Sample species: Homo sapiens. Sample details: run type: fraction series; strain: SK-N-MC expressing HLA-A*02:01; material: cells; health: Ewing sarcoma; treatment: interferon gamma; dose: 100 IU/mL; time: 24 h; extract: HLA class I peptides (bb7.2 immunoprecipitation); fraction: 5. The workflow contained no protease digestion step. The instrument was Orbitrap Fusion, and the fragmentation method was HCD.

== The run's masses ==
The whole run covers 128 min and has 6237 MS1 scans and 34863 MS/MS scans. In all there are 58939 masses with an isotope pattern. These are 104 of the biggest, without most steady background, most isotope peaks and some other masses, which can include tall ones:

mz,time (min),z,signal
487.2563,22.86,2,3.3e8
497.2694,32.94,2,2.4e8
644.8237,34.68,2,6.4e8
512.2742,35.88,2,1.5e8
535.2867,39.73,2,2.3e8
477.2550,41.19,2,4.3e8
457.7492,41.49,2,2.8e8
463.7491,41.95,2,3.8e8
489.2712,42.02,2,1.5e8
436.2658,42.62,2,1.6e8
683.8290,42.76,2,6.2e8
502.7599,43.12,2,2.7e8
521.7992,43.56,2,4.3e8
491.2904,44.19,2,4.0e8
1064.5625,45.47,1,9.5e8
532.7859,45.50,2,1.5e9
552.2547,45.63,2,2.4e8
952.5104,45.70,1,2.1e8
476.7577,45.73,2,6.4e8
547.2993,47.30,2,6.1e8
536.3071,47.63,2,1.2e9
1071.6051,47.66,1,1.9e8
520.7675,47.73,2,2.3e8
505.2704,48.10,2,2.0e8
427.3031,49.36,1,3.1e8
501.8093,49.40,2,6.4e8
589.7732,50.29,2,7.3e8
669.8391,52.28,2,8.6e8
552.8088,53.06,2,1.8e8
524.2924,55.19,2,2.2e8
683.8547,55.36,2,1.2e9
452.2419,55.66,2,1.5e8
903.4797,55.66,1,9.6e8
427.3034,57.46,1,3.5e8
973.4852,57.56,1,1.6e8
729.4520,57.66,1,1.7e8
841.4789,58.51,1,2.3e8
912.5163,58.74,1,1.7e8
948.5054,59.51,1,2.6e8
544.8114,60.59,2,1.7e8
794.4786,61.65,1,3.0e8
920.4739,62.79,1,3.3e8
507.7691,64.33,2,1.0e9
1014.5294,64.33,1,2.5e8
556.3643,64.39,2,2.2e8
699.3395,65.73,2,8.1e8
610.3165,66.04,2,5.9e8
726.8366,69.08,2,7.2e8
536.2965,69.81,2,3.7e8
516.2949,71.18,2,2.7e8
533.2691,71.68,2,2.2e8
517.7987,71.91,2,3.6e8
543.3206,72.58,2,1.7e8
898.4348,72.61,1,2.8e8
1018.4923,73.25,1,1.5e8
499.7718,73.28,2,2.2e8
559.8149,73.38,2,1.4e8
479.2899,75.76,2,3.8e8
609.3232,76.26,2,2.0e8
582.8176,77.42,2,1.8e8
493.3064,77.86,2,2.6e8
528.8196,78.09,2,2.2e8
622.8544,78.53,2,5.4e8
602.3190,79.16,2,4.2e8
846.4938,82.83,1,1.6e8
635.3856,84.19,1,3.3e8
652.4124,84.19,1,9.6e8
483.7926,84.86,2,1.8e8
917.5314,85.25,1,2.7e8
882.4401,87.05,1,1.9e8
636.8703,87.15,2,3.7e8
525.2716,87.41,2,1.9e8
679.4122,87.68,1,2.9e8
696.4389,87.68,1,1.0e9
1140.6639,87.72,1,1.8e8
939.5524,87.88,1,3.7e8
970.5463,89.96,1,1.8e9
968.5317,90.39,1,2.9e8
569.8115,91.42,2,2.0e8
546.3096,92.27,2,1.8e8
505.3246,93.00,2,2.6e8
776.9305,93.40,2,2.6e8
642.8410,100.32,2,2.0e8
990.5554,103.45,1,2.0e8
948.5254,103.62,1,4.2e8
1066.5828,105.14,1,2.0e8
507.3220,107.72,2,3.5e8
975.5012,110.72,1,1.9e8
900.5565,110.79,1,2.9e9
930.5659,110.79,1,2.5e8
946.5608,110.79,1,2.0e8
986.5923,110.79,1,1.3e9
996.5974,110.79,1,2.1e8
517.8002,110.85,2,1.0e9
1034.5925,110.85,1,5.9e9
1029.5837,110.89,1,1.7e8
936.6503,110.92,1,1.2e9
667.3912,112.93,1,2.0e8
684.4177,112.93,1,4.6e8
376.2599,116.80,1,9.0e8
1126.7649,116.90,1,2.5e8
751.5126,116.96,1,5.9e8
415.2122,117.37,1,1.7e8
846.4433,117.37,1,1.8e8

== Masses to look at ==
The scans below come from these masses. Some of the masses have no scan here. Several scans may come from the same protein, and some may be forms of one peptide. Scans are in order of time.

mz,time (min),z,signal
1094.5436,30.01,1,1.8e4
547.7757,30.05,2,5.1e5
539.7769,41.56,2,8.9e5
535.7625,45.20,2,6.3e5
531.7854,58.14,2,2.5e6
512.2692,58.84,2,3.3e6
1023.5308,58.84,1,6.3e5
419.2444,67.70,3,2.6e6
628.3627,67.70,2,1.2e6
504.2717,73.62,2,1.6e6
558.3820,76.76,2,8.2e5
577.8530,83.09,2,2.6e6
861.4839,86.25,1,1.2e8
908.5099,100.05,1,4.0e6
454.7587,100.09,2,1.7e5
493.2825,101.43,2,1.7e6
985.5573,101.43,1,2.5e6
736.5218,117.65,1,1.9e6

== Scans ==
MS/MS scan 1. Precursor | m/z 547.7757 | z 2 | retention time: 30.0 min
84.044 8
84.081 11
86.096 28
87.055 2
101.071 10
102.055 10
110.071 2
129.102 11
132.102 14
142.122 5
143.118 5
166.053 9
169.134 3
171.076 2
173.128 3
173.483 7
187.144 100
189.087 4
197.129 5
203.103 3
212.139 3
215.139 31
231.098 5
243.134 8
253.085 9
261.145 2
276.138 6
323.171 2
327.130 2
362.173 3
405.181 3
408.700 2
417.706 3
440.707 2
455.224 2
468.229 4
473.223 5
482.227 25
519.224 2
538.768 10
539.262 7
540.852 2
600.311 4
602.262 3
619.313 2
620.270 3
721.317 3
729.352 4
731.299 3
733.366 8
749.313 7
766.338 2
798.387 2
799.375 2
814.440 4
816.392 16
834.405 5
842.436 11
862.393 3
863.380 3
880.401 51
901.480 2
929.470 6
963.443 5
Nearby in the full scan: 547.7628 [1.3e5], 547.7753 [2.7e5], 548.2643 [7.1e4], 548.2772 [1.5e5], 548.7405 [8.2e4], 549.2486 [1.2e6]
Rank 1: TIM[+15.9949]KENTEL
Reliability: 0.99
Assignments:
  84.044 imm. E-H2O
  84.081 imm. K-NH3
  86.096 imm. L/I
  87.055 imm. N
  102.055 imm. E
  132.102 y1
  187.144 a2
  197.129 b2-H2O
  203.103 int TE-CO
  215.139 b2
  231.098 int TE
  243.134 y2-H2O
  261.145 y2
  276.138 int M[+15.9949]K
  362.173 b3
  405.181 int M[+15.9949]KE
  408.700 b7-H2O++
  417.706 b7++
  440.707 y7++
  473.223 b8-H2O++
  482.227 b8++
  519.224 int M[+15.9949]KEN
  538.768 p-H2O++
  539.262 p-NH3++
  619.313 b5
  733.366 b6
  816.392 b7-H2O
  834.405 b7
  862.393 y7-H2O
  863.380 y7-NH3
  880.401 y7
  963.443 b8
Probably co-isolated: TLNDREISM[+15.9949], 2+, precursor 547.76. Ions: y1 166.053, y2 253.085, b5 600.311, b6 729.352, y6 766.338, b7 842.436, b8 929.470

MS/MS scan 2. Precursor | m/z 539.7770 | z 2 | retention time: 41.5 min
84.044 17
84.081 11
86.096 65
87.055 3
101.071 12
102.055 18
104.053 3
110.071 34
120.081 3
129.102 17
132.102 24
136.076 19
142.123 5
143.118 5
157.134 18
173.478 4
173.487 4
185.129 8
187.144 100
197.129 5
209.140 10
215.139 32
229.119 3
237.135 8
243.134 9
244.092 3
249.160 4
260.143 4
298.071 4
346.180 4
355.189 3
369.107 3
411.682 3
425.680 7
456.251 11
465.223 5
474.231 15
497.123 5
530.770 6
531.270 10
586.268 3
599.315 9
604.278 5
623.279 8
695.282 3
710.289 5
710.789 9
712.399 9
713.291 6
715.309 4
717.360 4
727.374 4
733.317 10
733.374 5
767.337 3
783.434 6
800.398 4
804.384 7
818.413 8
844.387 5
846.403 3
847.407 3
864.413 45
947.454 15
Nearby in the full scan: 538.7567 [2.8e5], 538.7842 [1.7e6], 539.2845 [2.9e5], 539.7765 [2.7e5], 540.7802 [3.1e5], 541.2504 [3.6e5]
Against scan 1, the neutral mass is about 16.00 Da lighter. The peaks in common include scan 1's b2 and y1. Moved by the same mass, divided by the ion's charge: that scan's b3 to 346.180, b6 to 717.360, b7 to 818.413, b8 to 947.454, b8++ to 474.231.
Rank 1: TIMKENTEL
Reliability: 0.99
Assignments:
  84.044 imm. E-H2O
  84.081 imm. K-NH3
  86.096 imm. L/I
  87.055 imm. N
  102.055 imm. E
  104.053 imm. M
  132.102 y1
  187.144 a2
  197.129 b2-H2O
  215.139 b2
  243.134 y2-H2O
  244.092 int EN
  260.143 int MK
  346.180 b3
  465.223 b8-H2O++
  474.231 b8++
  530.770 p-H2O++
  531.270 p-NH3++
  717.360 b6
  733.374 y6
  800.398 b7-H2O
  818.413 b7
  846.403 y7-H2O
  847.407 y7-H2O 13C
  864.413 y7
  947.454 b8

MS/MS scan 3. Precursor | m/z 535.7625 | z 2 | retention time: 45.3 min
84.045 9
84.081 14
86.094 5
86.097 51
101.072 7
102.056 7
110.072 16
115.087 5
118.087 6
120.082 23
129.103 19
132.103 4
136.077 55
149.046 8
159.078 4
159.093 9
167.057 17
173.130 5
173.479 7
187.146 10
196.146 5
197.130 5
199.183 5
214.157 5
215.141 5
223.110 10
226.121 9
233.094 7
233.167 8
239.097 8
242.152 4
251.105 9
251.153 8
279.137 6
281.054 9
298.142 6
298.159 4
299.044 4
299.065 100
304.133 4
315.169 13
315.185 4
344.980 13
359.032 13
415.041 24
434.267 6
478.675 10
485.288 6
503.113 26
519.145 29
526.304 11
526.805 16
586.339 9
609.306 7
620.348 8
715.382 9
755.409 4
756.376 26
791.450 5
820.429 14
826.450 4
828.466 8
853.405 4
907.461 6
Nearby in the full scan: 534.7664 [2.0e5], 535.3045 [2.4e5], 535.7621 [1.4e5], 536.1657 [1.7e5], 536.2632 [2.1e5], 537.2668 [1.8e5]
Rank 1: YSAEWKSTV
Reliability: 0.99
Assignments:
  84.045 imm. E-H2O
  84.081 imm. K-NH3
  102.056 imm. E
  118.087 y1
  136.077 imm. Y
  159.093 imm. W
  223.110 a2
  233.094 b2-H2O
  251.105 b2
  304.133 b3-H2O
  434.267 y4
  620.348 y5
  820.429 y7
  907.461 y8

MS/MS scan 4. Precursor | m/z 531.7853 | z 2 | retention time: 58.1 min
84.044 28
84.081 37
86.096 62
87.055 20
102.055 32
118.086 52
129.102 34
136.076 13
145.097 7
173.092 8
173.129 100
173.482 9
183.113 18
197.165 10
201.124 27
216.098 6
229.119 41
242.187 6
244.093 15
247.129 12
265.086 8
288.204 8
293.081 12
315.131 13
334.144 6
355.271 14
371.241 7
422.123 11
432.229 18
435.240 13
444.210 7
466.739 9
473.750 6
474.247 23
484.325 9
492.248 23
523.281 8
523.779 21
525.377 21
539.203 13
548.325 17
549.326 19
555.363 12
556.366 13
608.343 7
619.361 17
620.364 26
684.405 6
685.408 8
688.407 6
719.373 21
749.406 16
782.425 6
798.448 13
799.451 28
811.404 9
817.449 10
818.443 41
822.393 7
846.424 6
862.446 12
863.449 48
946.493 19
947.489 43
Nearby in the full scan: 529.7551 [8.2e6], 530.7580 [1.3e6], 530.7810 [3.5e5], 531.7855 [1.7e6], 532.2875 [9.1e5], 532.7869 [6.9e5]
Rank 1: SLNEAIM[+15.9949]RL
Reliability: 0.99
Assignments:
  84.044 imm. E-H2O
  86.096 imm. L/I
  87.055 imm. N
  102.055 imm. E
  173.129 a2
  183.113 b2-H2O
  201.124 b2
  288.204 y2
  315.131 int NEA
  371.241 y3-CH4SO
  435.240 y3
  444.210 b4
  484.325 y4-CH4SO
  548.325 y4
  555.363 y5-CH4SO
  619.361 y5
  684.405 y6-CH4SO
  798.448 y7-CH4SO
  862.446 y7

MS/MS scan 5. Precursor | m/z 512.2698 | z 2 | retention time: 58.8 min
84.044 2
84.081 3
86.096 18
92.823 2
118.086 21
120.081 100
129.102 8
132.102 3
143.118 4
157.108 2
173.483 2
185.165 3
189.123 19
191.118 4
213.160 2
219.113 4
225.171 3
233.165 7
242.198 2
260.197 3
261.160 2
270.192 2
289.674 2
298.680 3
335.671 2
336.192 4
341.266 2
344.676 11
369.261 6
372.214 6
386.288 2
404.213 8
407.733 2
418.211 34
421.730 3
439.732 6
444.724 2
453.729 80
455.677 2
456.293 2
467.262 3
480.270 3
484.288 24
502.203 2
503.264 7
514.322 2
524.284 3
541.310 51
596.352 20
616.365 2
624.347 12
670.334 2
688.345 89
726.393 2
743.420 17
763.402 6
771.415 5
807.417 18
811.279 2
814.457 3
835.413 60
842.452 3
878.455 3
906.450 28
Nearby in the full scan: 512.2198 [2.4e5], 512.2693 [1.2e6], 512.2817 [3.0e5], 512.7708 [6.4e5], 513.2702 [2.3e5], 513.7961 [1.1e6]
Rank 1: RIVDGM[+15.9949]FAV
Reliability: 0.99
Assignments:
  86.096 imm. L/I
  118.086 y1
  120.081 imm. F
  185.165 int IV-CO
  189.123 y2
  191.118 int FA-CO
  213.160 int IV
  219.113 int FA
  242.198 a2
  270.192 b2
  335.671 b6-H2O++
  336.192 y3
  341.266 a3
  344.676 b6++
  369.261 b3
  418.211 b7++
  444.724 b8-H2O++
  453.729 b8++
  456.293 a4
  467.262 b4-NH3
  480.270 p-CH4SO++
  484.288 b4
  503.264 p-H2O++
  524.284 b5-NH3
  541.310 b5
  624.347 b6-CH4SO
  670.334 b6-H2O
  688.345 b6
  771.415 b7-CH4SO
  807.417 a7
  835.413 b7
  842.452 b8-CH4SO
  878.455 a8
  906.450 b8

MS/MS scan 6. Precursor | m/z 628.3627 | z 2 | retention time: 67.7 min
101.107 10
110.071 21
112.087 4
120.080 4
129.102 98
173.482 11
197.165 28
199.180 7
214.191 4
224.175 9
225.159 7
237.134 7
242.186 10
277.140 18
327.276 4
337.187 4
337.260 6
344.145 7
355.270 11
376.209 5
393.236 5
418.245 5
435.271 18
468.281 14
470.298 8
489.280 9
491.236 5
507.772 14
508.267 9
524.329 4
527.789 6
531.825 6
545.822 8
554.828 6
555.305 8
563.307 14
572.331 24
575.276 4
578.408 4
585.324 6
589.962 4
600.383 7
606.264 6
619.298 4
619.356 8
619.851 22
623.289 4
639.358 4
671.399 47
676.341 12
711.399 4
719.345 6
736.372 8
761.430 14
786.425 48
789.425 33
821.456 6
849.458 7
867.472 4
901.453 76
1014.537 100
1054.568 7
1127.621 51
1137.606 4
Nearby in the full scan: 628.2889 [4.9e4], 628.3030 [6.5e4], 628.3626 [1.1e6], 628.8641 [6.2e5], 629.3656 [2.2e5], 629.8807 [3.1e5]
Rank 1: KLIDDVHRLF
Reliability: 0.99
Assignments:
  101.107 a1
  110.071 imm. H
  112.087 imm. R-NH3
  120.080 imm. F
  214.191 a2
  224.175 b2-H2O
  225.159 b2-NH3
  237.134 int VH
  242.186 b2
  327.276 a3
  337.260 b3-H2O
  344.145 int IDD
  355.270 b3
  393.236 int VHR
  418.245 y3-NH3
  435.271 y3
  470.298 b4
  489.280 b8++
  507.772 y8++
  545.822 b9++
  555.305 y4-NH3
  572.331 y4
  585.324 b5
  619.356 p-H2O++
  619.851 p-NH3++
  671.399 y5
  786.425 y6
  821.456 b7
  901.453 y7
  1014.537 y8
  1127.621 y9

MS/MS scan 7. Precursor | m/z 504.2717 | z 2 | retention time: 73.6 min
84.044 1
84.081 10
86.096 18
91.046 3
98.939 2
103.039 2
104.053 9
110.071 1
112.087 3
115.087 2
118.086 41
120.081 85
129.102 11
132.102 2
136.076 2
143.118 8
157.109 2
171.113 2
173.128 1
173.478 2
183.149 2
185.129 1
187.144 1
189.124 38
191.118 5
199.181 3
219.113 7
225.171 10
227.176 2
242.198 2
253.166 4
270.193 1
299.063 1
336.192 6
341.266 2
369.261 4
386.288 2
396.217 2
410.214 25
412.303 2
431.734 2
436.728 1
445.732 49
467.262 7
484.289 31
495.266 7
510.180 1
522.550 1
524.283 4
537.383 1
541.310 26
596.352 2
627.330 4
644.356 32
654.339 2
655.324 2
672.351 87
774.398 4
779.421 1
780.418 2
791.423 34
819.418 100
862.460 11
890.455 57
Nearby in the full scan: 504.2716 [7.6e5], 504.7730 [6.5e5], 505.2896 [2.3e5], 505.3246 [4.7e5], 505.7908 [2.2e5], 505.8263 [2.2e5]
Relative to scan 5, the neutral mass is about 16.00 Da lighter. The peaks in common include that scan's b2, b3, b4, b5, y1, y2 and y3. Moved by the same mass, divided by the ion's charge: that scan's b6 to 672.351, b7 to 819.418, b7++ to 410.214, b8 to 890.455, b8++ to 445.732.
Rank 1: RIVDGMFAV
Reliability: 0.99
Assignments:
  86.096 imm. L/I
  104.053 imm. M
  112.087 imm. R-NH3
  118.086 y1
  120.081 imm. F
  171.113 y2-H2O
  189.124 y2
  191.118 int FA-CO
  219.113 int FA
  242.198 a2
  253.166 b2-NH3
  270.193 b2
  336.192 y3
  341.266 a3
  369.261 b3
  410.214 b7++
  436.728 b8-H2O++
  445.732 b8++
  467.262 b4-NH3
  484.289 b4
  495.266 p-H2O++
  524.283 b5-NH3
  541.310 b5
  644.356 a6
  654.339 b6-H2O
  655.324 b6-NH3
  672.351 b6
  791.423 a7
  819.418 b7
  862.460 a8
  890.455 b8

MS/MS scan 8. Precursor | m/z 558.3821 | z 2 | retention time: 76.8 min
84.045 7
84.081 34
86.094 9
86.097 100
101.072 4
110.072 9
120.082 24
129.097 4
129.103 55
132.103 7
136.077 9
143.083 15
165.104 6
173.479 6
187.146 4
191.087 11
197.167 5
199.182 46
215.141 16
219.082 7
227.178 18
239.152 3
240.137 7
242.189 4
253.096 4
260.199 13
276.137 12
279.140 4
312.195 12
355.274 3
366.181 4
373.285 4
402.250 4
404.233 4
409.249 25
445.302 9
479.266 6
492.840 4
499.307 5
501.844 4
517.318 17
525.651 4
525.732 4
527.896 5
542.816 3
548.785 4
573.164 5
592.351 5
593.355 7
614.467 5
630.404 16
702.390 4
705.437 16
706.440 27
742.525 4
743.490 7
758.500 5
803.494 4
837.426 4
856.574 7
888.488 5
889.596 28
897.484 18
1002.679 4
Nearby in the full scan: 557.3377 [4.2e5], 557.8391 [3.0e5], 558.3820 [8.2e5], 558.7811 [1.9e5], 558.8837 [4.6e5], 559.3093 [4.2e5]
Rank 1: LIFQKIIKL
Reliability: 0.99
Assignments:
  84.045 imm. Q-NH3
  84.081 imm. K-NH3
  86.097 imm. L/I
  101.072 imm. Q
  120.082 imm. F
  132.103 y1
  199.182 a2
  227.178 b2
  242.189 y2-H2O
  260.199 y2
  276.137 int FQ
  355.274 y3-H2O
  373.285 y3
  404.233 int FQK
  445.302 y7++
  492.840 b8++
  501.844 y8++
  517.318 int IFQK
  614.467 y5
  630.404 b5
  742.525 y6
  743.490 b6
  856.574 b7
  889.596 y7
  1002.679 y8
Probably co-isolated: ILHDLIPPPV, 2+, precursor 557.34. Ions: y2 215.141, y3 312.195, y4 409.249, b4 479.266, b5 592.351, b6 705.437

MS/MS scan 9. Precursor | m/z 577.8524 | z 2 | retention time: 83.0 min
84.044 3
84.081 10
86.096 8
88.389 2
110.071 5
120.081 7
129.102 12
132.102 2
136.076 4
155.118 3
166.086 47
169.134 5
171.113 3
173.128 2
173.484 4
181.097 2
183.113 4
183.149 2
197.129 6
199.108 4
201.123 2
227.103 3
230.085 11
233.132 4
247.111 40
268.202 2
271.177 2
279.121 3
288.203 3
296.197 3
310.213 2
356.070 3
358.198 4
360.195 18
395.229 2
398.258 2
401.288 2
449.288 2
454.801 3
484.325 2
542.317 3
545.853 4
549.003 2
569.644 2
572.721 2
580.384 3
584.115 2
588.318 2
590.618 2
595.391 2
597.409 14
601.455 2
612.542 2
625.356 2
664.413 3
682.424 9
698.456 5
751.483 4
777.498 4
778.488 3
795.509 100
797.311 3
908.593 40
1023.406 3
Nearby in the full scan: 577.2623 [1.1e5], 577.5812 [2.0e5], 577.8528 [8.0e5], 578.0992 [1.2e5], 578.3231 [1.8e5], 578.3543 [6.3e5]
Rank 1: VM[+15.9949]LPTPVLRL
Reliability: 0.99
Assignments:
  86.096 imm. L/I
  132.102 y1
  169.134 int PV-CO
  171.113 int PT-CO
  181.097 int PT-H2O
  183.113 b2-CH4SO
  197.129 int PV
  199.108 int PT
  247.111 b2
  271.177 y2-NH3
  288.203 y2
  296.197 b3-CH4SO
  310.213 int PVL
  360.195 b3
  395.229 int PTPV
  398.258 y7++
  401.288 y3
  454.801 y8++
  545.853 p-CH4SO++
  580.384 y5-NH3
  597.409 y5
  664.413 int PTPVLR
  698.456 y6
  777.498 y7-H2O
  778.488 y7-NH3
  795.509 y7
  908.593 y8

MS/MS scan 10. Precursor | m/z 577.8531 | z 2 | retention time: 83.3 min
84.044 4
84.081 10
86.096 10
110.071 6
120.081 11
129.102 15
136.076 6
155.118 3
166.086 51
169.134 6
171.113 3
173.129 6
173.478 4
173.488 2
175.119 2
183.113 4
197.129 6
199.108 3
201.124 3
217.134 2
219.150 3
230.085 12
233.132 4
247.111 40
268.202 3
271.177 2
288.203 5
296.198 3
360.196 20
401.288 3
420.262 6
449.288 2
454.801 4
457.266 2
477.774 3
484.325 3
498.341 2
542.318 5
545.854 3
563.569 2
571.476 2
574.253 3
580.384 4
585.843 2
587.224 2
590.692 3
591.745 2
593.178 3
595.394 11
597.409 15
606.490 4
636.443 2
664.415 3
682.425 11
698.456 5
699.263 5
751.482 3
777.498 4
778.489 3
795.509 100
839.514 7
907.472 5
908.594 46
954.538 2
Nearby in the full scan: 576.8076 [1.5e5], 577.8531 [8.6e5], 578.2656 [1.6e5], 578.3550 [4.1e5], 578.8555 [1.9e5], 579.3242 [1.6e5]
Same precursor as scan 9 and at about the same time. Shared peaks include scan 9's b3, y2, y3, y5, y6, y7, y8 and y8++.
Rank 1: VM[+15.9949]LPTPVLRL
Reliability: 0.99
Assignments:
  86.096 imm. L/I
  169.134 int PV-CO
  171.113 int PT-CO
  183.113 b2-CH4SO
  197.129 int PV
  199.108 int PT
  247.111 b2
  271.177 y2-NH3
  288.203 y2
  296.198 b3-CH4SO
  360.196 b3
  401.288 y3
  454.801 y8++
  545.854 p-CH4SO++
  580.384 y5-NH3
  597.409 y5
  664.415 int PTPVLR
  698.456 y6
  777.498 y7-H2O
  778.489 y7-NH3
  795.509 y7
  908.594 y8
Probably co-isolated: SLDPFPPRIL, 2+, precursor 577.83. Ions: b2 201.124, y4 498.341, y5 595.394, y7 839.514, y8 954.538

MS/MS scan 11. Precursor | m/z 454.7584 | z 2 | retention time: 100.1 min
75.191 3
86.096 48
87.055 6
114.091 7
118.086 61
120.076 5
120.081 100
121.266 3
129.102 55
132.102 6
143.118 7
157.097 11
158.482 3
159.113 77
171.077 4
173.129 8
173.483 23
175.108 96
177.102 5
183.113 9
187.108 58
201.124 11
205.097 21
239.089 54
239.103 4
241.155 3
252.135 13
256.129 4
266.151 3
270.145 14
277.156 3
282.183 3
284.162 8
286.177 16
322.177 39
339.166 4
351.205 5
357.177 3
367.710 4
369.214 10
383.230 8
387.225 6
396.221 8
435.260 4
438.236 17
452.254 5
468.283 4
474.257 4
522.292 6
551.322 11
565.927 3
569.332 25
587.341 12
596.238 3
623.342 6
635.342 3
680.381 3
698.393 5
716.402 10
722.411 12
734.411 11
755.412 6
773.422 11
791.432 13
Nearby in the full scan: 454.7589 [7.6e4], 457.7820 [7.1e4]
Rank 1: SVVTSIFGV
Reliability: 0.99
Assignments:
  86.096 imm. L/I
  118.086 y1
  120.081 imm. F
  157.097 y2-H2O
  159.113 a2
  173.129 int VT-CO
  175.108 y2
  177.102 int FG-CO
  183.113 int VT-H2O
  187.108 b2
  201.124 int VT
  205.097 int FG
  286.177 b3
  322.177 y3
  369.214 b4-H2O
  387.225 b4
  435.260 y4
  474.257 b5
  522.292 y5
  569.332 b6-H2O
  587.341 b6
  623.342 y6
  716.402 b7-H2O
  722.411 y7
  734.411 b7
  773.422 b8-H2O
  791.432 b8

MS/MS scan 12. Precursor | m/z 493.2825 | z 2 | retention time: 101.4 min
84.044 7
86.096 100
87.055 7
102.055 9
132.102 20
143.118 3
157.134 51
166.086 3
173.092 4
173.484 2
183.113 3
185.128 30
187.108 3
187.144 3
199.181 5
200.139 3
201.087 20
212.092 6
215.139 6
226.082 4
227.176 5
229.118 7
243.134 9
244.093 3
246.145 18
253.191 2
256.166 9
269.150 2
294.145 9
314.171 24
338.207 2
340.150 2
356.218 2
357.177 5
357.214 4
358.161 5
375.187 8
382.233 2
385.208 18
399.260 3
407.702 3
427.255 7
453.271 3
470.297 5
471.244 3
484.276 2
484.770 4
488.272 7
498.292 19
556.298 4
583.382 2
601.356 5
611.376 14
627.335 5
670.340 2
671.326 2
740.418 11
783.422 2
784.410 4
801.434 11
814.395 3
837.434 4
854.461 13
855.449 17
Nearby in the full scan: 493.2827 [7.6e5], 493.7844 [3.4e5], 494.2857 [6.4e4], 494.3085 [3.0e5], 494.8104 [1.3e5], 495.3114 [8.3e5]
Rank 1: AIAELLENI
Reliability: 0.99
Assignments:
  84.044 imm. E-H2O
  86.096 imm. L/I
  87.055 imm. N
  102.055 imm. E
  132.102 y1
  157.134 a2
  173.092 int AE-CO
  185.128 b2
  199.181 int LL-CO
  201.087 int AE
  215.139 int EL-CO
  226.082 int EN-H2O
  227.176 int LL
  229.118 y2-NH3
  243.134 int EL
  244.093 int EN
  246.145 y2
  256.166 b3
  314.171 int IAE
  338.207 int ELL-H2O
  356.218 int ELL
  357.177 y3-H2O
  357.214 a4
  358.161 y3-NH3
  375.187 y3
  385.208 b4
  427.255 int IAEL
  470.297 a5
  471.244 y4-NH3
  484.276 p-H2O++
  484.770 p-NH3++
  488.272 y4
  498.292 b5
  583.382 a6
  601.356 y5
  611.376 b6
  740.418 b7
  783.422 y7-H2O
  784.410 y7-NH3
  801.434 y7
  837.434 b8-NH3
  854.461 b8

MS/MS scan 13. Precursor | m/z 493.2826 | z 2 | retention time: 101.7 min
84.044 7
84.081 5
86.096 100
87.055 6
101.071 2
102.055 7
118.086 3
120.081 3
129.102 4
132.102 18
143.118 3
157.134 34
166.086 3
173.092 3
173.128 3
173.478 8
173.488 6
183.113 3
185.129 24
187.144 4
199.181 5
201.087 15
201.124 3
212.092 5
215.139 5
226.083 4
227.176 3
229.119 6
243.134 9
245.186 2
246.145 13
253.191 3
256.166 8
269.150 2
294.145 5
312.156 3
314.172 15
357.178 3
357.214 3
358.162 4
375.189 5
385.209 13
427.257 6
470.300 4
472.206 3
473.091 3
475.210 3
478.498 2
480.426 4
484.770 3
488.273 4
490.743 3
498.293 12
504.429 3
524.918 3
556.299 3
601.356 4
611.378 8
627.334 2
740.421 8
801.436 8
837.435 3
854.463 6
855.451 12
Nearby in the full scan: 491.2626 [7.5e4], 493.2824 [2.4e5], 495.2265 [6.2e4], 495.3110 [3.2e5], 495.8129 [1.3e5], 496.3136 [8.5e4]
The same precursor as scan 12 and at about the same time. Recurring here: that scan's b7, b8, y1, y2, y3, y4, y5 and y7.
Rank 1: AIAELLENI
Reliability: 0.99
Assignments:
  84.044 imm. E-H2O
  86.096 imm. L/I
  87.055 imm. N
  102.055 imm. E
  132.102 y1
  157.134 a2
  173.092 int AE-CO
  185.129 b2
  199.181 int LL-CO
  201.087 int AE
  215.139 int EL-CO
  227.176 int LL
  229.119 y2-NH3
  243.134 int EL
  246.145 y2
  256.166 b3
  314.172 int IAE
  357.178 y3-H2O
  357.214 a4
  358.162 y3-NH3
  375.189 y3
  385.209 b4
  427.257 int IAEL
  470.300 a5
  484.770 p-NH3++
  488.273 y4
  498.293 b5
  601.356 y5
  611.378 b6
  740.421 b7
  801.436 y7
  837.435 b8-NH3
  854.463 b8

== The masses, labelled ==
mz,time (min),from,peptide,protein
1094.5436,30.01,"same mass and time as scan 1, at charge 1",TIM[+15.9949]KENTEL,MIA3
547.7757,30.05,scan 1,TIM[+15.9949]KENTEL,MIA3
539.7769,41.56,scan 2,TIMKENTEL,MIA3
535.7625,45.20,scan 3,YSAEWKSTV,IARS1
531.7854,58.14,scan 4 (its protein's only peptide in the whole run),SLNEAIM[+15.9949]RL,SLC1A3 (or a close relative) (rests on one peptide)
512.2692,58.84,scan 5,RIVDGM[+15.9949]FAV,HARS2
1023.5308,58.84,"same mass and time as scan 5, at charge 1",RIVDGM[+15.9949]FAV,HARS2
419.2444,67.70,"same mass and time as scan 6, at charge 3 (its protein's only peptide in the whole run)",KLIDDVHRLF,SRPRA (rests on one peptide)
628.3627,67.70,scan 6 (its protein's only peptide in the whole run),KLIDDVHRLF,SRPRA (rests on one peptide)
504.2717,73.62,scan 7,RIVDGMFAV,HARS2
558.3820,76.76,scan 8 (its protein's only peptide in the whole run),LIFQKIIKL,PDPK1 (or a close relative) (rests on one peptide)
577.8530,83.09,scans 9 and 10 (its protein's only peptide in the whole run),VM[+15.9949]LPTPVLRL,UHMK1 (rests on one peptide)
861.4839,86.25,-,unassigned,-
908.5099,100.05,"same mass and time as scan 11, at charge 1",SVVTSIFGV,IARS1
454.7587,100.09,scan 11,SVVTSIFGV,IARS1
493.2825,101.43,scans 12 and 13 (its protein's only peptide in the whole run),AIAELLENI,DEPDC1 (rests on one peptide)
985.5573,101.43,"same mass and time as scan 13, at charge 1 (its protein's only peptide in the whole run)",AIAELLENI,DEPDC1 (rests on one peptide)
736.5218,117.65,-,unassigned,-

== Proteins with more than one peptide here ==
- Scans 3 and 11: 2 peptides of Isoleucine--tRNA ligase, cytoplasmic (IARS1, P41252). These scans cover residues 127-135 and 1116-1124 of its 1262 residues.